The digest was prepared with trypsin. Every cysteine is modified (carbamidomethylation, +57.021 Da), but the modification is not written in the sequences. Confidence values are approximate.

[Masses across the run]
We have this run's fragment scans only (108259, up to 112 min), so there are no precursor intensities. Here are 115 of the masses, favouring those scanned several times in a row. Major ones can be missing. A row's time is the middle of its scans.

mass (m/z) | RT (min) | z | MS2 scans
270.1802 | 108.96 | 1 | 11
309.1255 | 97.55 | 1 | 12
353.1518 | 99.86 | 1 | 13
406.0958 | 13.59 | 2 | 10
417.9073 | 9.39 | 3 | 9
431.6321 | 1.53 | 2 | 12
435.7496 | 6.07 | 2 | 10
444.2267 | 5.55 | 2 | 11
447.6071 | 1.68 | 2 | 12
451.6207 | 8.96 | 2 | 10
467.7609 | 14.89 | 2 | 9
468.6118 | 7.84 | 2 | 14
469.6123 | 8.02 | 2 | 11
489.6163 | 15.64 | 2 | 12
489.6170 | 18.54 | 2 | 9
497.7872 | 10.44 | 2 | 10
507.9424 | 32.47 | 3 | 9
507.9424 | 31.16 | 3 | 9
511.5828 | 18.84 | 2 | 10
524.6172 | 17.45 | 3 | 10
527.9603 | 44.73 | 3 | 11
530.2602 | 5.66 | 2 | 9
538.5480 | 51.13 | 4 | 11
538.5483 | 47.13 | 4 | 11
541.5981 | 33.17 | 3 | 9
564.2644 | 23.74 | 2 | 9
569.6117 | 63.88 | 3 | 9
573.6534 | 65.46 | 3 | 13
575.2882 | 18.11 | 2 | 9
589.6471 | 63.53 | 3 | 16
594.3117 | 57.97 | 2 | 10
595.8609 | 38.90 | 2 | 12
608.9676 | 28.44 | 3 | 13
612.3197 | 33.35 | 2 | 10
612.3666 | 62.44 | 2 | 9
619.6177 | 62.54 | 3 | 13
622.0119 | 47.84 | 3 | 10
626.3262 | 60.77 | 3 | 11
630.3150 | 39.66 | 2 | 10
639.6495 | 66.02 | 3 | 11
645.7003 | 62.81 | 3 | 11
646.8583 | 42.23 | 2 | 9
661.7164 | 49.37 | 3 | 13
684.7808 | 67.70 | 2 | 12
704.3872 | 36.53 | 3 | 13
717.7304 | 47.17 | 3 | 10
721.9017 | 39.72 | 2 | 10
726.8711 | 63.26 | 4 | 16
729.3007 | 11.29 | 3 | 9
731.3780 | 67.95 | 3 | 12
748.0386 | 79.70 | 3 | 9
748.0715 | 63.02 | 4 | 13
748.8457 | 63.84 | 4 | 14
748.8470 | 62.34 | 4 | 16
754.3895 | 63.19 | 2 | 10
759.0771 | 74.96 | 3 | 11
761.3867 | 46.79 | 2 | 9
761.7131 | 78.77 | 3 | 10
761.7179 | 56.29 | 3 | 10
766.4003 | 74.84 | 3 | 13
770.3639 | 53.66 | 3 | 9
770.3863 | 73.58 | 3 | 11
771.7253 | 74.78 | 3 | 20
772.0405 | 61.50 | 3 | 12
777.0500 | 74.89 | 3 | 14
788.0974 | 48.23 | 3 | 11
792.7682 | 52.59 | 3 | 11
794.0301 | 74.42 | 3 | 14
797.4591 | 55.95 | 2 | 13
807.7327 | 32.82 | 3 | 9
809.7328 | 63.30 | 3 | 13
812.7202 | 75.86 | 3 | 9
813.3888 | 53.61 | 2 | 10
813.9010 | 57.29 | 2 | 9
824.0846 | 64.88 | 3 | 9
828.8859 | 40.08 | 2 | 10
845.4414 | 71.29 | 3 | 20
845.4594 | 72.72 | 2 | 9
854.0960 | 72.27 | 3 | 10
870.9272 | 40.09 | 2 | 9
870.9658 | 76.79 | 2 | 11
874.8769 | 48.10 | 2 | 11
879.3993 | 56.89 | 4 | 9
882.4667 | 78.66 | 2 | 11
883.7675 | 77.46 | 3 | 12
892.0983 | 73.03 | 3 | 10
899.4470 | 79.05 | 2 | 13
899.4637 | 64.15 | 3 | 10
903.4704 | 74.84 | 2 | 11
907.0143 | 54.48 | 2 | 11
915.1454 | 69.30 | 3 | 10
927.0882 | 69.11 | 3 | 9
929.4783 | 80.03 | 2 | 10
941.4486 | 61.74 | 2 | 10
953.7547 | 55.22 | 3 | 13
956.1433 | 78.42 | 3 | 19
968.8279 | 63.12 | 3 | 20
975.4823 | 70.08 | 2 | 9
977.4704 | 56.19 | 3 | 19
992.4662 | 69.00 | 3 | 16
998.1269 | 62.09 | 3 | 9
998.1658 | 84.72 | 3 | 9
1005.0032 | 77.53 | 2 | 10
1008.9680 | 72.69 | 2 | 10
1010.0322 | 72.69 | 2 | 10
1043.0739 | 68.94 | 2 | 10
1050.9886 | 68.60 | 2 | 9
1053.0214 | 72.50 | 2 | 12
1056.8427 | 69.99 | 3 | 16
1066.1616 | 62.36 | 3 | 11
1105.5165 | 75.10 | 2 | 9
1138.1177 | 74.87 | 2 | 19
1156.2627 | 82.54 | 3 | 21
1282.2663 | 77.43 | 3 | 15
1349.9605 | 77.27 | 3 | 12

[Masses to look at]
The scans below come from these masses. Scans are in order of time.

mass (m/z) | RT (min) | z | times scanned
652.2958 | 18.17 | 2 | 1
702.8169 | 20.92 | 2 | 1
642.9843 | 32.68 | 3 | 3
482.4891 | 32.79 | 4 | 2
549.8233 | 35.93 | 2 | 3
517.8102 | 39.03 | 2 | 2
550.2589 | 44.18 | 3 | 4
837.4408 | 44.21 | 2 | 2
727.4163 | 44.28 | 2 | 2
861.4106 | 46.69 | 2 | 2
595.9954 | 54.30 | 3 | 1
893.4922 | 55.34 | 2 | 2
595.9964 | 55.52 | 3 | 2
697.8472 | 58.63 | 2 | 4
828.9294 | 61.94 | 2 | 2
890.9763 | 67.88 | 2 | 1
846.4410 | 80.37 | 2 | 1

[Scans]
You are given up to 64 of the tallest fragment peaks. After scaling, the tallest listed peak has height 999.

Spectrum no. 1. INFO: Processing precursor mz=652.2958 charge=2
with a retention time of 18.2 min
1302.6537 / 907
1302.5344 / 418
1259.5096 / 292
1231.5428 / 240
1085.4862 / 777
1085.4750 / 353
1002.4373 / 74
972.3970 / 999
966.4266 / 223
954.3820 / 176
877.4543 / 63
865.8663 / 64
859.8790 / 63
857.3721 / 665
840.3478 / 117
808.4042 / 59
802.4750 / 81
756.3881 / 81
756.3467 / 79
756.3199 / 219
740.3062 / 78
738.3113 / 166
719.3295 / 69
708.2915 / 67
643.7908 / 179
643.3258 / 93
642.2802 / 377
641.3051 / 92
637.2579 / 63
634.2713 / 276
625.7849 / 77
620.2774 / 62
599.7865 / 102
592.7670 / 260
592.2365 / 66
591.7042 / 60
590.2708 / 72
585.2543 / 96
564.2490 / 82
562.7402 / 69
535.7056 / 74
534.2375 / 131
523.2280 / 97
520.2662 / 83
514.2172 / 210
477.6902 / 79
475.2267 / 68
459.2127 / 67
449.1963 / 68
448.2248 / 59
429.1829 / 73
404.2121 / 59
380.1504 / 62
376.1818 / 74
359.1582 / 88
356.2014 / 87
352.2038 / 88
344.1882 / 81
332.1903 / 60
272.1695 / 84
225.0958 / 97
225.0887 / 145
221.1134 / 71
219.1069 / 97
Assignment: AFLDTNGAHQET
Estimated probability: 99%
Close rivals: none in contention
Peak labels: 514.2172 = y4, 585.2543 = y5, 642.2802 = y6, 756.3199 = y7, 857.3721 = y8, 429.1829 = y8(2+), 972.3970 = y9, 1085.4862 = y10, 219.1069 = b2, 332.1903 = b3, 719.3295 = b7, 592.7670 = b11(2+), 359.1582 = y3-H2O, 738.3113 = y7-H2O, 840.3478 = y8-NH3, 954.3820 = y9-H2O, 477.6902 = y9-H2O(2+), 534.2375 = y10-H2O(2+), 643.7908 = p-NH3(2+), 376.1818 = FLD internal

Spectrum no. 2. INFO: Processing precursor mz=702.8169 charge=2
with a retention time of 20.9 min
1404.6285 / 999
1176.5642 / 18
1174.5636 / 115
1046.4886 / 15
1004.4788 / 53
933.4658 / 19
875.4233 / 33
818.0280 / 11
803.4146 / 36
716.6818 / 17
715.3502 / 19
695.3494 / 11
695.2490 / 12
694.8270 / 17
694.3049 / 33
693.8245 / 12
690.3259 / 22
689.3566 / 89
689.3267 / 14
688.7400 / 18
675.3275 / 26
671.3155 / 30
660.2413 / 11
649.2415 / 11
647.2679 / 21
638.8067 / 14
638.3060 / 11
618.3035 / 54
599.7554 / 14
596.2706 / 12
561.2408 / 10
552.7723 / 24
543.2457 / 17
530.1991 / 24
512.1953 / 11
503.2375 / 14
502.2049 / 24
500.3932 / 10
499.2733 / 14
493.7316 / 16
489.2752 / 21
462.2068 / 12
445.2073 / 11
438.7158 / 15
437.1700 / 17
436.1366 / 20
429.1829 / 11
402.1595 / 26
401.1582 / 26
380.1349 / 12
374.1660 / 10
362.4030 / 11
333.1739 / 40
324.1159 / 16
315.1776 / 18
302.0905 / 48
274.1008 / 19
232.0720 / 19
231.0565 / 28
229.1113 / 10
Assignment: DDAVEWAERGEK
Estimated probability: 99%
Close rivals: none in contention
Peak labels: 333.1739 = y3, 489.2752 = y4, 618.3035 = y5, 689.3566 = y6, 875.4233 = y7, 1004.4788 = y8, 1174.5636 = y10, 231.0565 = b2, 302.0905 = b3, 401.1582 = b4, 530.1991 = b5, 493.7316 = y8-H2O(2+), 512.1953 = b5-H2O, 274.1008 = a3, 693.8245 = p-H2O(2+), 694.3049 = p-NH3(2+), 1404.6285 = p

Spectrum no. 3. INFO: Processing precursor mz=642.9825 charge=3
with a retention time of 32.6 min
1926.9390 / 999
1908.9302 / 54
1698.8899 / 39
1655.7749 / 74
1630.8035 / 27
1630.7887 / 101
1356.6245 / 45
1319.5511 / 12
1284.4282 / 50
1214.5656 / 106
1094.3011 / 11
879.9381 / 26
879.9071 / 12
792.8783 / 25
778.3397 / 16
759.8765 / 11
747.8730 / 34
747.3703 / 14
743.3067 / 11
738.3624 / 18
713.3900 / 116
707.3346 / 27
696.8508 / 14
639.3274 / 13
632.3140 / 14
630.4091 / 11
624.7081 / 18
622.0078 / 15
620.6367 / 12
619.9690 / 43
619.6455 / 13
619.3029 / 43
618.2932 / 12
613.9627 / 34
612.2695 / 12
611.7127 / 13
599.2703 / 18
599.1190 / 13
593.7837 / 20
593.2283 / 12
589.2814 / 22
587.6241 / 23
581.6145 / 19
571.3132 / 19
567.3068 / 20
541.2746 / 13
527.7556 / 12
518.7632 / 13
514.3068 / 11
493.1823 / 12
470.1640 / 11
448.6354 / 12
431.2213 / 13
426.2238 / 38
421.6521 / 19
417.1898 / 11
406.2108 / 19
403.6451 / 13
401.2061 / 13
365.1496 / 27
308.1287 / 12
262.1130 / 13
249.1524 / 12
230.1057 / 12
Assignment: APQHTQDLWHAAGIEPR
Estimated probability: 99%
Close rivals: none in contention
Peak labels: 401.2061 = y3, 514.3068 = y4, 571.3132 = y5, 713.3900 = y7, 518.7632 = y9(2+), 696.8508 = y12(2+), 747.3703 = y13(2+), 1630.8035 = y14, 879.9381 = y15(2+), 778.3397 = b7, 1214.5656 = b10, 1356.6245 = b12, 707.3346 = b13(2+), 1655.7749 = b15, 738.3624 = y13-H2O(2+), 417.1898 = b4-NH3, 599.2703 = b10-NH3(2+), 1926.9390 = p

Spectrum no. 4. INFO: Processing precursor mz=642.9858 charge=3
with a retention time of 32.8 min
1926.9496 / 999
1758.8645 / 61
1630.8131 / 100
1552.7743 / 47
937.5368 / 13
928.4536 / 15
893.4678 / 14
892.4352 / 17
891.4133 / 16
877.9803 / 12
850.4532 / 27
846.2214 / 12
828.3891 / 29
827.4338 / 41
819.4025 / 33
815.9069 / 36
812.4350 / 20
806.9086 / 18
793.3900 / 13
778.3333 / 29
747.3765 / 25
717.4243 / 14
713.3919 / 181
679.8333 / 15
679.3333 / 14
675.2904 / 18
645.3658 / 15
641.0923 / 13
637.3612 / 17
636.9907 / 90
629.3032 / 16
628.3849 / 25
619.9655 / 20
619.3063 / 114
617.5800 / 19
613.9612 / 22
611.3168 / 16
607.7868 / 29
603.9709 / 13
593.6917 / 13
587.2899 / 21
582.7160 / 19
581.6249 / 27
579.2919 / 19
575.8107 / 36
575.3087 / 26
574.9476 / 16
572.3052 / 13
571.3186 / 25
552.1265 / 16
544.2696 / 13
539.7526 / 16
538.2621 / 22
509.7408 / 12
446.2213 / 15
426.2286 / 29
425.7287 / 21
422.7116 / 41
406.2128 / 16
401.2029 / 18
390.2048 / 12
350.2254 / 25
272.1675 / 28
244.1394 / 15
Same precursor as scan 3 and at about the same time. The peaks in common include scan 3's b7, y5, y7, y13(2+) and y14.
Assignment: APQHTQDLWHAAGIEPR
Estimated probability: 99%
Close rivals: none in contention
Peak labels: 272.1675 = y2, 571.3186 = y5, 713.3919 = y7, 850.4532 = y8, 425.7287 = y8(2+), 575.3087 = y10(2+), 747.3765 = y13(2+), 1630.8131 = y14, 815.9069 = y14(2+), 544.2696 = y14(3+), 1758.8645 = y15, 928.4536 = y16(2+), 619.3063 = y16(3+), 778.3333 = b7, 446.2213 = b8(2+), 607.7868 = b10(2+), 828.3891 = b15(2+), 806.9086 = y14-H2O(2+), 819.4025 = b15-H2O(2+), 636.9907 = p-H2O(3+), 1926.9496 = p, 575.8107 = y10(2+) M+1

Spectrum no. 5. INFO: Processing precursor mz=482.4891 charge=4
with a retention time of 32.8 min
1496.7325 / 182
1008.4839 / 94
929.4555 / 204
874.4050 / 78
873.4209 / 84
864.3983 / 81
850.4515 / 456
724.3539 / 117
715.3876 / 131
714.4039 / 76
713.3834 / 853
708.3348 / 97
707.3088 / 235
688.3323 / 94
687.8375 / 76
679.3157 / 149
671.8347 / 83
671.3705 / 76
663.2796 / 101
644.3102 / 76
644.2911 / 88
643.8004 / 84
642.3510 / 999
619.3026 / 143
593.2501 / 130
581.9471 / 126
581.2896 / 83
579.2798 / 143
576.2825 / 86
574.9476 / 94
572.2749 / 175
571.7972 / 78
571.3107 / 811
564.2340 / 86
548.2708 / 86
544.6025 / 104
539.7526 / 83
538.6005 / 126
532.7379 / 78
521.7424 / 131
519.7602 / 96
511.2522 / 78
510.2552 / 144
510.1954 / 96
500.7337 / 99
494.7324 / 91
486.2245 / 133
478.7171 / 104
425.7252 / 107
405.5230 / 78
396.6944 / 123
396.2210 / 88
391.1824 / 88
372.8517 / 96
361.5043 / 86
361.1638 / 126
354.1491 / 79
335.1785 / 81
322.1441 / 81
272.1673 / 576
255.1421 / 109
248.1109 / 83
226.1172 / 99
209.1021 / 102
Same neutral mass as scan 4, at another charge and at about the same time. Recurring here: that scan's y2, y5, y7, y8, y8(2+) and y16(3+).
Assignment: APQHTQDLWHAAGIEPR
Estimated probability: 90%
Close rivals: none in contention
Peak labels: 272.1673 = y2, 571.3107 = y5, 642.3510 = y6, 713.3834 = y7, 850.4515 = y8, 425.7252 = y8(2+), 619.3026 = y16(3+), 405.5230 = b10(3+), 255.1421 = y2-NH3, 510.2552 = y9-NH3(2+), 687.8375 = y12-H2O(2+), 688.3323 = y12-NH3(2+), 873.4209 = b8-H2O, 874.4050 = b8-NH3, 209.1021 = HA internal, 226.1172 = PQ internal

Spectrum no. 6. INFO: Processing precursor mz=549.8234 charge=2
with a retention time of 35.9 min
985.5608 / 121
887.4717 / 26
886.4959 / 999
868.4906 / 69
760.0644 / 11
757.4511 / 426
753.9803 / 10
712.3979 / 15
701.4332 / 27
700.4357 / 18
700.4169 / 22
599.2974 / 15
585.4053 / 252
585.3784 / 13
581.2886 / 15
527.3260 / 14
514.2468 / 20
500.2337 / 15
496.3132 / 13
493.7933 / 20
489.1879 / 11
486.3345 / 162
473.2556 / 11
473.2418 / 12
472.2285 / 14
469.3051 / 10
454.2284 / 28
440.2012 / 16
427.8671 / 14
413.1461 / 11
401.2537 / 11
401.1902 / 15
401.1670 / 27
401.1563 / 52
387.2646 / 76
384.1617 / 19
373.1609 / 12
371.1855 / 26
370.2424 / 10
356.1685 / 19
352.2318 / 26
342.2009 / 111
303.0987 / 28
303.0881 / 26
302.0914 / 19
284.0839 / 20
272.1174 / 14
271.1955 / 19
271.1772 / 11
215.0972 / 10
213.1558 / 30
Assignment: IVEGDVVVIR
Estimated probability: 99%
Close rivals: none in contention
Peak labels: 387.2646 = y3, 486.3345 = y4, 585.4053 = y5, 700.4357 = y6, 757.4511 = y7, 886.4959 = y8, 985.5608 = y9, 213.1558 = b2, 342.2009 = b3, 514.2468 = b5, 271.1772 = y2-NH3, 370.2424 = y3-NH3, 469.3051 = y4-NH3, 868.4906 = y8-H2O, 401.1670 = VEGD internal

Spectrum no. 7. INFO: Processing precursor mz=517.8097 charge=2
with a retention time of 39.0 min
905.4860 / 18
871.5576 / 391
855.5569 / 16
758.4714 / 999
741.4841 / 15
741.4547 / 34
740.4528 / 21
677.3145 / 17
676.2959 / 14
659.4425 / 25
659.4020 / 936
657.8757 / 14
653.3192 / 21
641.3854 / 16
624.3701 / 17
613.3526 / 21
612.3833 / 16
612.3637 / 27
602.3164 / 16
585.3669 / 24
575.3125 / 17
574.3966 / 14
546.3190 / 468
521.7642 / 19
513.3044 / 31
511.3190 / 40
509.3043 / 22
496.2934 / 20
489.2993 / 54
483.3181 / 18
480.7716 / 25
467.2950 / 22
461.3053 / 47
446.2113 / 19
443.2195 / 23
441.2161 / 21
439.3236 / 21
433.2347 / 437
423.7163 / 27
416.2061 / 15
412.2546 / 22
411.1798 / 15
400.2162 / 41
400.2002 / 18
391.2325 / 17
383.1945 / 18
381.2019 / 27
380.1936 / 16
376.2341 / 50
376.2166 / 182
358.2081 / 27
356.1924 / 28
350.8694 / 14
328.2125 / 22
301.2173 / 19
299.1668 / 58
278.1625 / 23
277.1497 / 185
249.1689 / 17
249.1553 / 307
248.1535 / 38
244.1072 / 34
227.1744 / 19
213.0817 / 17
Assignment: YLVLIGQTK
Estimated probability: 99%
Close rivals: none in contention
Peak labels: 248.1535 = y2, 433.2347 = y4, 546.3190 = y5, 758.4714 = y7, 871.5576 = y8, 277.1497 = b2, 376.2166 = b3, 489.2993 = b4, 659.4020 = b6, 416.2061 = y4-NH3, 641.3854 = y6-H2O, 740.4528 = y7-H2O, 358.2081 = b3-H2O, 249.1553 = a2, 461.3053 = a4, 509.3043 = p-NH3(2+), 227.1744 = LI internal, 299.1668 = IGQ internal, 400.2162 = IGQT internal, 439.3236 = LVLI internal

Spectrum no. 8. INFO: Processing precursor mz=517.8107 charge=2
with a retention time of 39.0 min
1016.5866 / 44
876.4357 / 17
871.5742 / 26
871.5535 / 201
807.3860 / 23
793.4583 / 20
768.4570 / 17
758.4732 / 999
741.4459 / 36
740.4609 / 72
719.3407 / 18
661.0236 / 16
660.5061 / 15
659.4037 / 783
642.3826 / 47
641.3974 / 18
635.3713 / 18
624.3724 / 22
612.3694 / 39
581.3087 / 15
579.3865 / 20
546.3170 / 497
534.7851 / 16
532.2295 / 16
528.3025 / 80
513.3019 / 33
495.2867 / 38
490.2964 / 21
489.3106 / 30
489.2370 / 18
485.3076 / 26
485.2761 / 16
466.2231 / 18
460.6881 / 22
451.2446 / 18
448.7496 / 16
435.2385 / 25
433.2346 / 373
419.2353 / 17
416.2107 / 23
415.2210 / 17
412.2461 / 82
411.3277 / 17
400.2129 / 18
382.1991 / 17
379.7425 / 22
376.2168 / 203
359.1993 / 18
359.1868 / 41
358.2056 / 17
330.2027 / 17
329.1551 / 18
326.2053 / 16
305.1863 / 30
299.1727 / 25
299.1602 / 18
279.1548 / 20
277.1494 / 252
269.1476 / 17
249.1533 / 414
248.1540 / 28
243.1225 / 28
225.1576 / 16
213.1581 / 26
The same precursor as scan 7 and at about the same time. The peaks in common include scan 7's b3, b4, b6, y2, y4, y5, y7 and y8.
Assignment: YLVLIGQTK
Estimated probability: 99%
Close rivals: none in contention
Peak labels: 248.1540 = y2, 433.2346 = y4, 546.3170 = y5, 330.2027 = y6(2+), 758.4732 = y7, 379.7425 = y7(2+), 871.5535 = y8, 277.1494 = b2, 376.2168 = b3, 489.3106 = b4, 659.4037 = b6, 359.1868 = y3-NH3, 415.2210 = y4-H2O, 416.2107 = y4-NH3, 528.3025 = y5-H2O, 642.3826 = y6-NH3, 740.4609 = y7-H2O, 741.4459 = y7-NH3, 358.2056 = b3-H2O, 641.3974 = b6-H2O, 249.1533 = a2, 213.1581 = LV internal, 400.2129 = IGQT internal

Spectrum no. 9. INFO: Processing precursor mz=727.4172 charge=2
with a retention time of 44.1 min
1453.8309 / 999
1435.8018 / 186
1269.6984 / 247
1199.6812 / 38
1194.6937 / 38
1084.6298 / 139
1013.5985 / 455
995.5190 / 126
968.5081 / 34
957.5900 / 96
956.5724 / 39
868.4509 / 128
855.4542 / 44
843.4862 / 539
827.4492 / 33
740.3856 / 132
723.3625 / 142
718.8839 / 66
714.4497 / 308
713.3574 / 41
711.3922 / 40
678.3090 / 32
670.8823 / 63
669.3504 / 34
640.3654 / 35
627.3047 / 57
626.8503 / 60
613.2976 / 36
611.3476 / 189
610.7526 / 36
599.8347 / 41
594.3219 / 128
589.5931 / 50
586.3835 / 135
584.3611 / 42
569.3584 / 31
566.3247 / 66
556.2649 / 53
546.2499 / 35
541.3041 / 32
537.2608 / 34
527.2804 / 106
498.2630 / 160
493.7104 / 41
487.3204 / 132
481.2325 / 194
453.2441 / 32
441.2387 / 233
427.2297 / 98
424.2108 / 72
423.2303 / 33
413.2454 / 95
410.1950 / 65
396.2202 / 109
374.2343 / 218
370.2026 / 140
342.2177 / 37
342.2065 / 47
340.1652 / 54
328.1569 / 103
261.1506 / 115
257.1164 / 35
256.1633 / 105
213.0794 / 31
Assignment: IAANAGLEGAVIINK
Estimated probability: 99%
Close rivals: none in contention
Peak labels: 261.1506 = y2, 374.2343 = y3, 487.3204 = y4, 586.3835 = y5, 714.4497 = y7, 843.4862 = y8, 956.5724 = y9, 1013.5985 = y10, 1084.6298 = y11, 599.8347 = y12(2+), 1269.6984 = y13, 670.8823 = y14(2+), 256.1633 = b3, 370.2026 = b4, 441.2387 = b5, 498.2630 = b6, 611.3476 = b7, 740.3856 = b8, 868.4509 = b10, 569.3584 = y5-NH3, 413.2454 = y8-H2O(2+), 626.8503 = y13-NH3(2+), 423.2303 = b5-H2O, 424.2108 = b5-NH3, 481.2325 = b6-NH3, 594.3219 = b7-NH3, 723.3625 = b8-NH3, 1453.8309 = p, 328.1569 = AANA internal

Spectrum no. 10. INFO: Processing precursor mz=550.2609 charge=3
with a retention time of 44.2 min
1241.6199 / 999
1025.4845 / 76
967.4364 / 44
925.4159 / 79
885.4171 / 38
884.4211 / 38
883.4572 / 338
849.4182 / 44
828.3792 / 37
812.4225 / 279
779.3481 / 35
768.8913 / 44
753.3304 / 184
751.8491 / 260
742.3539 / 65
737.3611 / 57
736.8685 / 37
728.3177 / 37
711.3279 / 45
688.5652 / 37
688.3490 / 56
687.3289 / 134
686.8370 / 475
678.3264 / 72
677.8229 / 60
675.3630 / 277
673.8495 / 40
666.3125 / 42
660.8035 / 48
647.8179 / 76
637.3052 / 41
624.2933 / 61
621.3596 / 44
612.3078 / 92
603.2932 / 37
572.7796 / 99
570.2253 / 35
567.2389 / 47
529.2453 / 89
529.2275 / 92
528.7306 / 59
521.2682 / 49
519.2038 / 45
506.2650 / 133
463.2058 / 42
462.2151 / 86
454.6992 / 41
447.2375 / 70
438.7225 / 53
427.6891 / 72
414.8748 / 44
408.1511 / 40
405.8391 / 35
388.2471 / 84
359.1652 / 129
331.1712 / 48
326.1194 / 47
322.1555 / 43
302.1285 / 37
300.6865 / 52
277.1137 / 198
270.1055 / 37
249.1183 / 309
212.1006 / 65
Assignment: FEMPNFAHGTEAVAK
Estimated probability: 99%
Close rivals: none in contention
Peak labels: 388.2471 = y4, 675.3630 = y7, 812.4225 = y8, 883.4572 = y9, 572.7796 = y11(2+), 1241.6199 = y12, 686.8370 = y13(2+), 277.1137 = b2, 408.1511 = b3, 751.8491 = b14(2+), 612.3078 = y12-H2O(2+), 677.8229 = y13-H2O(2+), 678.3264 = y13-NH3(2+), 742.3539 = y14-H2O(2+), 249.1183 = a2, 212.1006 = PN internal

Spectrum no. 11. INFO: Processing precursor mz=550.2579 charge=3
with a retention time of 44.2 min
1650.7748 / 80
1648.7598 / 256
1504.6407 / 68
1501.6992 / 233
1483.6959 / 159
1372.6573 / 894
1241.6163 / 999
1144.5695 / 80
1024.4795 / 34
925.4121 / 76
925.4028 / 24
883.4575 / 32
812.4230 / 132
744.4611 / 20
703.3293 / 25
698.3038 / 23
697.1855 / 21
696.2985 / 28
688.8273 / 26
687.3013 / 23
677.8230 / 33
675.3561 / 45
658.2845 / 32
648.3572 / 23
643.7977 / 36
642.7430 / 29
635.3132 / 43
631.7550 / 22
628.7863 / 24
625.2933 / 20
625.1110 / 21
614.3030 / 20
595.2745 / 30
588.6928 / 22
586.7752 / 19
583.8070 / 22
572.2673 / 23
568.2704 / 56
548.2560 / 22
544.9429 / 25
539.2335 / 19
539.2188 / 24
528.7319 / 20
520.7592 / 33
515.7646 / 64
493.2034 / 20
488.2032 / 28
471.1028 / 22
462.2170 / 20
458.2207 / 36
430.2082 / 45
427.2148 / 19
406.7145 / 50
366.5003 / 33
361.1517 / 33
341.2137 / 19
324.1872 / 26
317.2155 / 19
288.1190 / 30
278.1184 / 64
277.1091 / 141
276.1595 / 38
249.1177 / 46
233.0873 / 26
The same precursor as scan 10 and at about the same time. The peaks in common include scan 10's y7, y8, y9 and y12.
Assignment: FEMPNFAHGTEAVAK
Estimated probability: 99%
Close rivals: none in contention
Peak labels: 317.2155 = y3, 675.3561 = y7, 812.4230 = y8, 406.7145 = y8(2+), 883.4575 = y9, 515.7646 = y10(2+), 1144.5695 = y11, 1241.6163 = y12, 1372.6573 = y13, 458.2207 = y13(3+), 1501.6992 = y14, 677.8230 = y13-H2O(2+), 1483.6959 = y14-H2O, 249.1177 = a2, 1648.7598 = p, 288.1190 = GTE internal, 430.2082 = PNFA internal

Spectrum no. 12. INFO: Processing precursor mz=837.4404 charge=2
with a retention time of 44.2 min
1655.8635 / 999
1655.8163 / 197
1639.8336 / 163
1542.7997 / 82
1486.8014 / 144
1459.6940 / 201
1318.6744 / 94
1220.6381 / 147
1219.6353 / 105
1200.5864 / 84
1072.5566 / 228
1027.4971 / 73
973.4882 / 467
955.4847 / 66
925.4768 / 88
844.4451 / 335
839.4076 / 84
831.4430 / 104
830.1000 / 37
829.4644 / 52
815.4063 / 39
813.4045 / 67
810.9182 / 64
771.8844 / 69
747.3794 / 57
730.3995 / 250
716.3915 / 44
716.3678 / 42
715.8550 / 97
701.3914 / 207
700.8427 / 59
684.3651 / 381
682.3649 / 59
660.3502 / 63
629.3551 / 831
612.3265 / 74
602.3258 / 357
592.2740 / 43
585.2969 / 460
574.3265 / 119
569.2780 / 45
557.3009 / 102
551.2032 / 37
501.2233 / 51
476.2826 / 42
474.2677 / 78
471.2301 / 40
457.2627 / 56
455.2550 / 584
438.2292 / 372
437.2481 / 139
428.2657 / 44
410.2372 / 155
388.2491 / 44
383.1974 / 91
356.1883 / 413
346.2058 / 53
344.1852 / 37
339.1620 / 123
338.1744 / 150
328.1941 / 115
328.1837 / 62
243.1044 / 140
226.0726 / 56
Assignment: QNIVFVENTPGSLQK
Estimated probability: 99%
Close rivals: none in contention
Peak labels: 388.2491 = y3, 629.3551 = y6, 730.3995 = y7, 844.4451 = y8, 973.4882 = y9, 1072.5566 = y10, 1219.6353 = y11, 1318.6744 = y12, 716.3915 = y13(2+), 243.1044 = b2, 356.1883 = b3, 455.2550 = b4, 602.3258 = b5, 701.3914 = b6, 612.3265 = y6-NH3, 955.4847 = y9-H2O, 338.1744 = b3-H2O, 339.1620 = b3-NH3, 437.2481 = b4-H2O, 438.2292 = b4-NH3, 585.2969 = b5-NH3, 684.3651 = b6-NH3, 813.4045 = b7-NH3, 1027.4971 = b9-H2O, 328.1941 = a3, 574.3265 = a5, 474.2677 = NIVF internal, 1220.6381 = y11 M+1

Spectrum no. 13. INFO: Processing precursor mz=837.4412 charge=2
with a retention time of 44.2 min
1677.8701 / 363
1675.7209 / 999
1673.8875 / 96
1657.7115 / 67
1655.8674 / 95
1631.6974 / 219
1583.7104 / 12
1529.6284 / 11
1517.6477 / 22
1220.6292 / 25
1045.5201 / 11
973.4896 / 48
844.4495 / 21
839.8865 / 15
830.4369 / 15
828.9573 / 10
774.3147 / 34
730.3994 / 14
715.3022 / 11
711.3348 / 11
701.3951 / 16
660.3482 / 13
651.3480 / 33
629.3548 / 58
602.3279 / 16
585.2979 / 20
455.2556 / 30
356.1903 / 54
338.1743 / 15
The same precursor as scan 12 and at about the same time. Shared peaks include scan 12's b3, b4, b5, b6, y6, y7, y8 and y9.
Assignment: QNIVFVENTPGSLQK
Estimated probability: 90%
Close rivals: none in contention
Peak labels: 629.3548 = y6, 730.3994 = y7, 844.4495 = y8, 973.4896 = y9, 356.1903 = b3, 455.2556 = b4, 602.3279 = b5, 701.3951 = b6, 830.4369 = b7, 1045.5201 = b9, 651.3480 = y12-NH3(2+), 338.1743 = b3-H2O, 585.2979 = b5-NH3

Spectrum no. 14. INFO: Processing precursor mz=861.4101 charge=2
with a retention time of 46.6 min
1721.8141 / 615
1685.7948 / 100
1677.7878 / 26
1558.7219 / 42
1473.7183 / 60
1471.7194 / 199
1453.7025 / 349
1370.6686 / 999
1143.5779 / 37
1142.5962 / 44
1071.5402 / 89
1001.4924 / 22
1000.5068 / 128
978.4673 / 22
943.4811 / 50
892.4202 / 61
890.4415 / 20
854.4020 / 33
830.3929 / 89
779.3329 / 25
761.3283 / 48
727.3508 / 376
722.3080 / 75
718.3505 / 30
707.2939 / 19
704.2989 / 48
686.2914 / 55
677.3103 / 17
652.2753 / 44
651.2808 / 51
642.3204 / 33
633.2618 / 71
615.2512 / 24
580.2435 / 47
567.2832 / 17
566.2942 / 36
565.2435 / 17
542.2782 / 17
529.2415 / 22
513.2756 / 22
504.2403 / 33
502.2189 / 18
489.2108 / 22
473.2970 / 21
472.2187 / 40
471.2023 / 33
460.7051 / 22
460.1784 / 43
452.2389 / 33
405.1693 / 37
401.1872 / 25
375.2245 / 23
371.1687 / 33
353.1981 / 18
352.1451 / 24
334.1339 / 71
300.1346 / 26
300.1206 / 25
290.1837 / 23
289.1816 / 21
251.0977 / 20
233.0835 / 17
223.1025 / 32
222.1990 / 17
Assignment: YSTPMAAGLTYNYAAK
Estimated probability: 99%
Close rivals: none in contention
Peak labels: 289.1816 = y3, 452.2389 = y4, 566.2942 = y5, 830.3929 = y7, 943.4811 = y8, 1000.5068 = y9, 1071.5402 = y10, 1142.5962 = y11, 1370.6686 = y13, 1471.7194 = y14, 1558.7219 = y15, 251.0977 = b2, 352.1451 = b3, 580.2435 = b5, 651.2808 = b6, 722.3080 = b7, 779.3329 = b8, 892.4202 = b9, 1453.7025 = y14-H2O, 727.3508 = y14-H2O(2+), 334.1339 = b3-H2O, 633.2618 = b6-H2O, 704.2989 = b7-H2O, 761.3283 = b8-H2O, 223.1025 = a2, 1721.8141 = p, 300.1346 = PMA internal

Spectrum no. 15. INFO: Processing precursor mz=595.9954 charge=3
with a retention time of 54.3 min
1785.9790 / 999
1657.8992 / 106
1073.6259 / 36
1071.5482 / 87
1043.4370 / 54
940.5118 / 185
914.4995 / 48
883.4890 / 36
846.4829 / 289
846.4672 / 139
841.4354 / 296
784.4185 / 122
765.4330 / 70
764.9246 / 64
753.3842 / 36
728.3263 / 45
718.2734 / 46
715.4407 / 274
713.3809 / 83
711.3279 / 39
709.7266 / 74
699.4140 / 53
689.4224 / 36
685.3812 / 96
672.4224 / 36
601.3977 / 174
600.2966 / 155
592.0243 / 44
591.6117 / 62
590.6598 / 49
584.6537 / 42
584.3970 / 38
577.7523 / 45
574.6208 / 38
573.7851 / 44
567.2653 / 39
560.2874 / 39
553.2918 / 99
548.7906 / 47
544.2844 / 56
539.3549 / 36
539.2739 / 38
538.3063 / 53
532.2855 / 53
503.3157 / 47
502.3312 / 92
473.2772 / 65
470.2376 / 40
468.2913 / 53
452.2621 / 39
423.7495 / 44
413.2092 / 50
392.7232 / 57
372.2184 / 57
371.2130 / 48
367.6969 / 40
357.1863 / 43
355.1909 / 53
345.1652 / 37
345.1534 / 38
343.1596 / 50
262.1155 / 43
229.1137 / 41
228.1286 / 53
Assignment: KENLDIAGVMNVLNKK
Estimated probability: 99%
Close rivals: none in contention
Peak labels: 502.3312 = y4, 601.3977 = y5, 715.4407 = y6, 846.4829 = y7, 423.7495 = y7(2+), 473.2772 = y8(2+), 1073.6259 = y10, 764.9246 = y14(2+), 1657.8992 = y15, 600.2966 = b5, 713.3809 = b6, 784.4185 = b7, 841.4354 = b8, 940.5118 = b9, 1071.5482 = b10, 372.2184 = y3-NH3, 685.3812 = a6, 1785.9790 = p, 343.1596 = NLD internal, 765.4330 = y14(2+) M+1

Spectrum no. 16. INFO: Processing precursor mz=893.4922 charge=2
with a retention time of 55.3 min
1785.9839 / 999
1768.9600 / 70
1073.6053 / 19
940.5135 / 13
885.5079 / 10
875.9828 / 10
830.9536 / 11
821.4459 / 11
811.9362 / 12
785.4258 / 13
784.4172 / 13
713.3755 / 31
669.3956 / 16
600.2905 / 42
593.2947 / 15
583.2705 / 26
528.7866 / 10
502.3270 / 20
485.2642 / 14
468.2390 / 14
The same neutral mass as scan 15, at another charge. The peaks in common include scan 15's b5, b6, b7, b9, y4 and y10.
Assignment: KENLDIAGVMNVLNKK
Estimated probability: 90%
Close rivals: none in contention
Peak labels: 502.3270 = y4, 1073.6053 = y10, 485.2642 = b4, 600.2905 = b5, 713.3755 = b6, 784.4172 = b7, 940.5135 = b9, 593.2947 = b11(2+), 528.7866 = y10-NH3(2+), 468.2390 = b4-NH3, 583.2705 = b5-NH3, 811.9362 = b15-NH3(2+)

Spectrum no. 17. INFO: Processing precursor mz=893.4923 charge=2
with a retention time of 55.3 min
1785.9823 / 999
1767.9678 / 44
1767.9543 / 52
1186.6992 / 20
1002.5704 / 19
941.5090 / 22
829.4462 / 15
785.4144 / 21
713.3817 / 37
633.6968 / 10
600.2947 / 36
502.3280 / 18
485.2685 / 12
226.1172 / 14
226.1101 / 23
The same precursor as scan 16 and at about the same time. The peaks in common include that scan's b4, b5, b6 and y4.
Assignment: KENLDIAGVMNVLNKK
Estimated probability: 90%
Close rivals: none in contention
Peak labels: 502.3280 = y4, 1002.5704 = y9, 1186.6992 = y11, 829.4462 = y15(2+), 485.2685 = b4, 600.2947 = b5, 713.3817 = b6, 1785.9823 = p

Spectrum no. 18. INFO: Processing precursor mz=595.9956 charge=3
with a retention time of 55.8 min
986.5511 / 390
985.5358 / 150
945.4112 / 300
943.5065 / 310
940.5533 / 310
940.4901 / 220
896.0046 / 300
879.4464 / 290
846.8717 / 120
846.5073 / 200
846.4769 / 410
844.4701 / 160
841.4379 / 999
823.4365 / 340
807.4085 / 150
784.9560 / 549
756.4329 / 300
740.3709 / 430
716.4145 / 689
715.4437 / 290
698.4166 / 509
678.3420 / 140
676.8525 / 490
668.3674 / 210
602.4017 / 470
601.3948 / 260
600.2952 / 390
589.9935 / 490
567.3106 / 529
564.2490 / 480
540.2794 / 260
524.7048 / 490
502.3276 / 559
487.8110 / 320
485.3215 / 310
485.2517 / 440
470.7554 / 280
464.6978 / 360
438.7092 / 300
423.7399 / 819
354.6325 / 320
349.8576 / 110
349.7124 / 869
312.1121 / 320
The same precursor as scan 15, but 2 min later. Shared peaks include scan 15's b5, b8, b9, y4, y5, y6, y7 and y7(2+).
Assignment: KENLDIAGVMNVLNKK
Estimated probability: 90%
Close rivals: none in contention
Peak labels: 502.3276 = y4, 601.3948 = y5, 715.4437 = y6, 846.4769 = y7, 423.7399 = y7(2+), 600.2952 = b5, 841.4379 = b8, 940.4901 = b9, 470.7554 = b9(2+), 698.4166 = y6-NH3, 349.7124 = y6-NH3(2+), 985.5358 = y9-NH3, 823.4365 = b8-H2O, 589.9935 = p-H2O(3+)

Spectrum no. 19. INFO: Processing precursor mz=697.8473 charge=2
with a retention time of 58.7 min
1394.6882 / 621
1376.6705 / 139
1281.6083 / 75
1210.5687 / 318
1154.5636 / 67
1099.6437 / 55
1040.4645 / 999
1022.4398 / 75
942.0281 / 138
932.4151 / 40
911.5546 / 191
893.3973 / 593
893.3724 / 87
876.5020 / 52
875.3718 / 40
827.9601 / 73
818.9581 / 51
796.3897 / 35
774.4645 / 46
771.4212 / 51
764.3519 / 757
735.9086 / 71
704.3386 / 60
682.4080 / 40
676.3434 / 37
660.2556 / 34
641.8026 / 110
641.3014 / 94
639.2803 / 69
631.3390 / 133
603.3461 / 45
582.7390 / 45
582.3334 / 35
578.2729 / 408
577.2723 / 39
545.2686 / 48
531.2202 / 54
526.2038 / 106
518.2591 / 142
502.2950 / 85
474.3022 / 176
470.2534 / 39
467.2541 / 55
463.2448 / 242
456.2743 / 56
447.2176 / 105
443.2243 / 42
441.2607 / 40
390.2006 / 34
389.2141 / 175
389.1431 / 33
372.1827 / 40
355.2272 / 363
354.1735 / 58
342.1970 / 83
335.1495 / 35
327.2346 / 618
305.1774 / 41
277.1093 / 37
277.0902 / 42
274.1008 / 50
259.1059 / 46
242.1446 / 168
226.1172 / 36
Assignment: none found

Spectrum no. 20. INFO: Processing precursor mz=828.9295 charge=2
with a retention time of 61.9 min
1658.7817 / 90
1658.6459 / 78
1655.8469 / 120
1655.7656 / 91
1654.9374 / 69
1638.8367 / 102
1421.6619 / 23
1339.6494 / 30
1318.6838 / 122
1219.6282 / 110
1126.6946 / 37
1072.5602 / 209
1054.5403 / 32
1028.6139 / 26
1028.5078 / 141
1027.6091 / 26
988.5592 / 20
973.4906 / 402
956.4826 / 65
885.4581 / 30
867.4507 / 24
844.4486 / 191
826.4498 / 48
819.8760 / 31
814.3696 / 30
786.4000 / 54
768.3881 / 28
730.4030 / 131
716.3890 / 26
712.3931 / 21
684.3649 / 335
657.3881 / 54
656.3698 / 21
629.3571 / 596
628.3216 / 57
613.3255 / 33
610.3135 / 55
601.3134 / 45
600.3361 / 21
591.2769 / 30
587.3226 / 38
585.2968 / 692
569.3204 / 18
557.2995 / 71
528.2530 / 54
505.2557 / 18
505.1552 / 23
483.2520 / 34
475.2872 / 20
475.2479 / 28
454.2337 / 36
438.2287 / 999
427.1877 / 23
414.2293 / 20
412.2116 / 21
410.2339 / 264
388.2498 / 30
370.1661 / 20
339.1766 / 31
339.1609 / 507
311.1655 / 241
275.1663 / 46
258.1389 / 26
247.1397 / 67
Compared with scan 12, this peptide measures about 17.02 Da lighter. Recurring here: that scan's y6, y7, y8, y9, y10, y11, y12 and y13(2+). Moved by the same mass: scan 12's b3 to 339.1609, b4 to 438.2287, b5 to 585.2968, b6 to 684.3649.
Assignment: [Gln->pyro-Glu]-QNIVFVENTPGSLQK
Estimated probability: 99%
Close rivals: none in contention
Peak labels: 275.1663 = y2, 388.2498 = y3, 475.2872 = y4, 629.3571 = y6, 730.4030 = y7, 844.4486 = y8, 973.4906 = y9, 1072.5602 = y10, 1219.6282 = y11, 610.3135 = y11(2+), 1318.6838 = y12, 716.3890 = y13(2+), 339.1609 = b3, 438.2287 = b4, 585.2968 = b5, 684.3649 = b6, 1028.5078 = b9, 258.1389 = y2-NH3, 712.3931 = y7-H2O, 826.4498 = y8-H2O, 956.4826 = y9-NH3, 1054.5403 = y10-H2O, 601.3134 = y11-H2O(2+), 311.1655 = a3, 410.2339 = a4, 557.2995 = a5, 656.3698 = a6, 247.1397 = VF internal, 370.1661 = NTPG internal, 475.2479 = VFVE internal, 483.2520 = PGSLQ internal
Likely co-fragmented peptide: LDGATAVSAVIPAIQTK, charge 2, m/z 827.97; its peaks: 628.3216 = b7, 657.3881 = y6, 885.4581 = b10, 1027.6091 = y10

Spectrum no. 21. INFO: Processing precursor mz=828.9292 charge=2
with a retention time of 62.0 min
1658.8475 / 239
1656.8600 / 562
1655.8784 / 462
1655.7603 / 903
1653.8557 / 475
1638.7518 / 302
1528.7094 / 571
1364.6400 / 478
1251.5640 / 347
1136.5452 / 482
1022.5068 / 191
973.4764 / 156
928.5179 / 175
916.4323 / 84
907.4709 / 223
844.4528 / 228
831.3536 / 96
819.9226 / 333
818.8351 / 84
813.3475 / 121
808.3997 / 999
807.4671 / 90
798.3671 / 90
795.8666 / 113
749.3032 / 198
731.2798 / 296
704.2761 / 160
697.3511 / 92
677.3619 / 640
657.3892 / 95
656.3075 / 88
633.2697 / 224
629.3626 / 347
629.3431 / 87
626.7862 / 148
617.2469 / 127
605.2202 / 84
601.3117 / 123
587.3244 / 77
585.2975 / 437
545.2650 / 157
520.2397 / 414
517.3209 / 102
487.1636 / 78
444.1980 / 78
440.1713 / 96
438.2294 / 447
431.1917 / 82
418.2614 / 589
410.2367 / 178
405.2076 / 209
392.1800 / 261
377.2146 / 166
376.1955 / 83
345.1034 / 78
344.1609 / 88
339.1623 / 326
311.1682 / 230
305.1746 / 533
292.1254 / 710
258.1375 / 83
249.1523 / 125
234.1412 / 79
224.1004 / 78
Same precursor as scan 20 and at about the same time. Recurring here: scan 20's b3, b4, b5, y6, y8 and y9.
Assignment: [Gln->pyro-Glu]-QNIVFVENTPGSLQK
Estimated probability: 90%
Close rivals: none in contention
Peak labels: 629.3626 = y6, 844.4528 = y8, 973.4764 = y9, 339.1623 = b3, 438.2294 = b4, 585.2975 = b5, 258.1375 = y2-NH3, 601.3117 = y11-H2O(2+), 1251.5640 = b12-H2O, 311.1682 = a3, 410.2367 = a4, 819.9226 = p-H2O(2+)
Likely co-fragmented peptide: GAYLDNDVMCVLGTK, charge 2, m/z 828.39; its peaks: 292.1254 = b3, 405.2076 = b4, 418.2614 = y4, 677.3619 = y6, 749.3032 = b7, 808.3997 = y7, 1364.6400 = y12

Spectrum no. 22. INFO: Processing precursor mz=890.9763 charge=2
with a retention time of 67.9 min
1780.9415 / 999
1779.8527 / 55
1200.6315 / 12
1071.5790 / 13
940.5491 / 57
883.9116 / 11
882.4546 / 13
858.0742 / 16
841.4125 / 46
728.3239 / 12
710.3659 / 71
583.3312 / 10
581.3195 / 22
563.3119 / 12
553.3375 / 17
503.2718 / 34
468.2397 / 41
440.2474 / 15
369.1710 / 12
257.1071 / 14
Assignment: [Gln->pyro-Glu]-QKEVLEMPNLIEVQK
Estimated probability: 90%
Close rivals: none in contention
Peak labels: 503.2718 = y4, 940.5491 = y8, 1071.5790 = y9, 1200.6315 = y10, 369.1710 = b3, 468.2397 = b4, 581.3195 = b5, 710.3659 = b6, 841.4125 = b7, 563.3119 = b5-H2O, 440.2474 = a4, 882.4546 = p-NH3(2+), 1780.9415 = p

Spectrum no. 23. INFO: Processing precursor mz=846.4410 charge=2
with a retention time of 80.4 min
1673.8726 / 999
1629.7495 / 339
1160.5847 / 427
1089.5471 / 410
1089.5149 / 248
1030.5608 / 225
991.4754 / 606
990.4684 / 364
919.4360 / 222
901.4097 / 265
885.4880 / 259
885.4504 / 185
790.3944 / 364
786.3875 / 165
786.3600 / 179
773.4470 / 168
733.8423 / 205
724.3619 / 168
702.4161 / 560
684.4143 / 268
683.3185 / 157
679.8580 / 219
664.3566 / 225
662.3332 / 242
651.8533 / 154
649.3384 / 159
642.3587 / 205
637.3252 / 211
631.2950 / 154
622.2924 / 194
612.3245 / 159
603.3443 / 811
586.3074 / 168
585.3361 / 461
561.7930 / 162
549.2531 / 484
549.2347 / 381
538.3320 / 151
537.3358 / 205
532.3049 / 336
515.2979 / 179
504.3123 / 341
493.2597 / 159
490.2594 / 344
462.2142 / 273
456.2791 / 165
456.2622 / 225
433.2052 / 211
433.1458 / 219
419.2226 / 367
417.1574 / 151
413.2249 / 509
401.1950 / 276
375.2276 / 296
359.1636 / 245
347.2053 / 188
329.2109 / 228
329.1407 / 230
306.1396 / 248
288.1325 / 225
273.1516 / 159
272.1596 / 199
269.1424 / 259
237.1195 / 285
Assignment: GFTILAVAEGAISKEDA
Estimated probability: 99%
Close rivals: none in contention
Peak labels: 462.2142 = y4, 549.2531 = y5, 662.3332 = y6, 790.3944 = y8, 919.4360 = y9, 990.4684 = y10, 1089.5471 = y11, 1160.5847 = y12, 637.3252 = y13(2+), 306.1396 = b3, 419.2226 = b4, 532.3049 = b5, 603.3443 = b6, 702.4161 = b7, 773.4470 = b8, 1030.5608 = b11, 901.4097 = y9-H2O, 288.1325 = b3-H2O, 585.3361 = b6-H2O, 684.4143 = b7-H2O, 504.3123 = a5, 272.1596 = AIS internal

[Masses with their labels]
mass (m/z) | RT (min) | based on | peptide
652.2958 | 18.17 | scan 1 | AFLDTNGAHQET
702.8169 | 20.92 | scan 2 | DDAVEWAERGEK
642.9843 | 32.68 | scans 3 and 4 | APQHTQDLWHAAGIEPR
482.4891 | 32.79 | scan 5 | APQHTQDLWHAAGIEPR
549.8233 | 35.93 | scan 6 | IVEGDVVVIR
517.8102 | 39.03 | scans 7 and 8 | YLVLIGQTK
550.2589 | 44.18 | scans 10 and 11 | FEMPNFAHGTEAVAK
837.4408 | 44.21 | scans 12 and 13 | QNIVFVENTPGSLQK
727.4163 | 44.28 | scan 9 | IAANAGLEGAVIINK
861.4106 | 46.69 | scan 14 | YSTPMAAGLTYNYAAK
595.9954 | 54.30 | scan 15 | KENLDIAGVMNVLNKK
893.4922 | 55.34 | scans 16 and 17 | KENLDIAGVMNVLNKK
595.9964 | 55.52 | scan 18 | KENLDIAGVMNVLNKK
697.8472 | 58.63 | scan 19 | no label
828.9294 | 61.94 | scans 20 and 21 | [Gln->pyro-Glu]-QNIVFVENTPGSLQK
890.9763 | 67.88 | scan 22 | [Gln->pyro-Glu]-QKEVLEMPNLIEVQK
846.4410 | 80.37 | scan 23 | GFTILAVAEGAISKEDA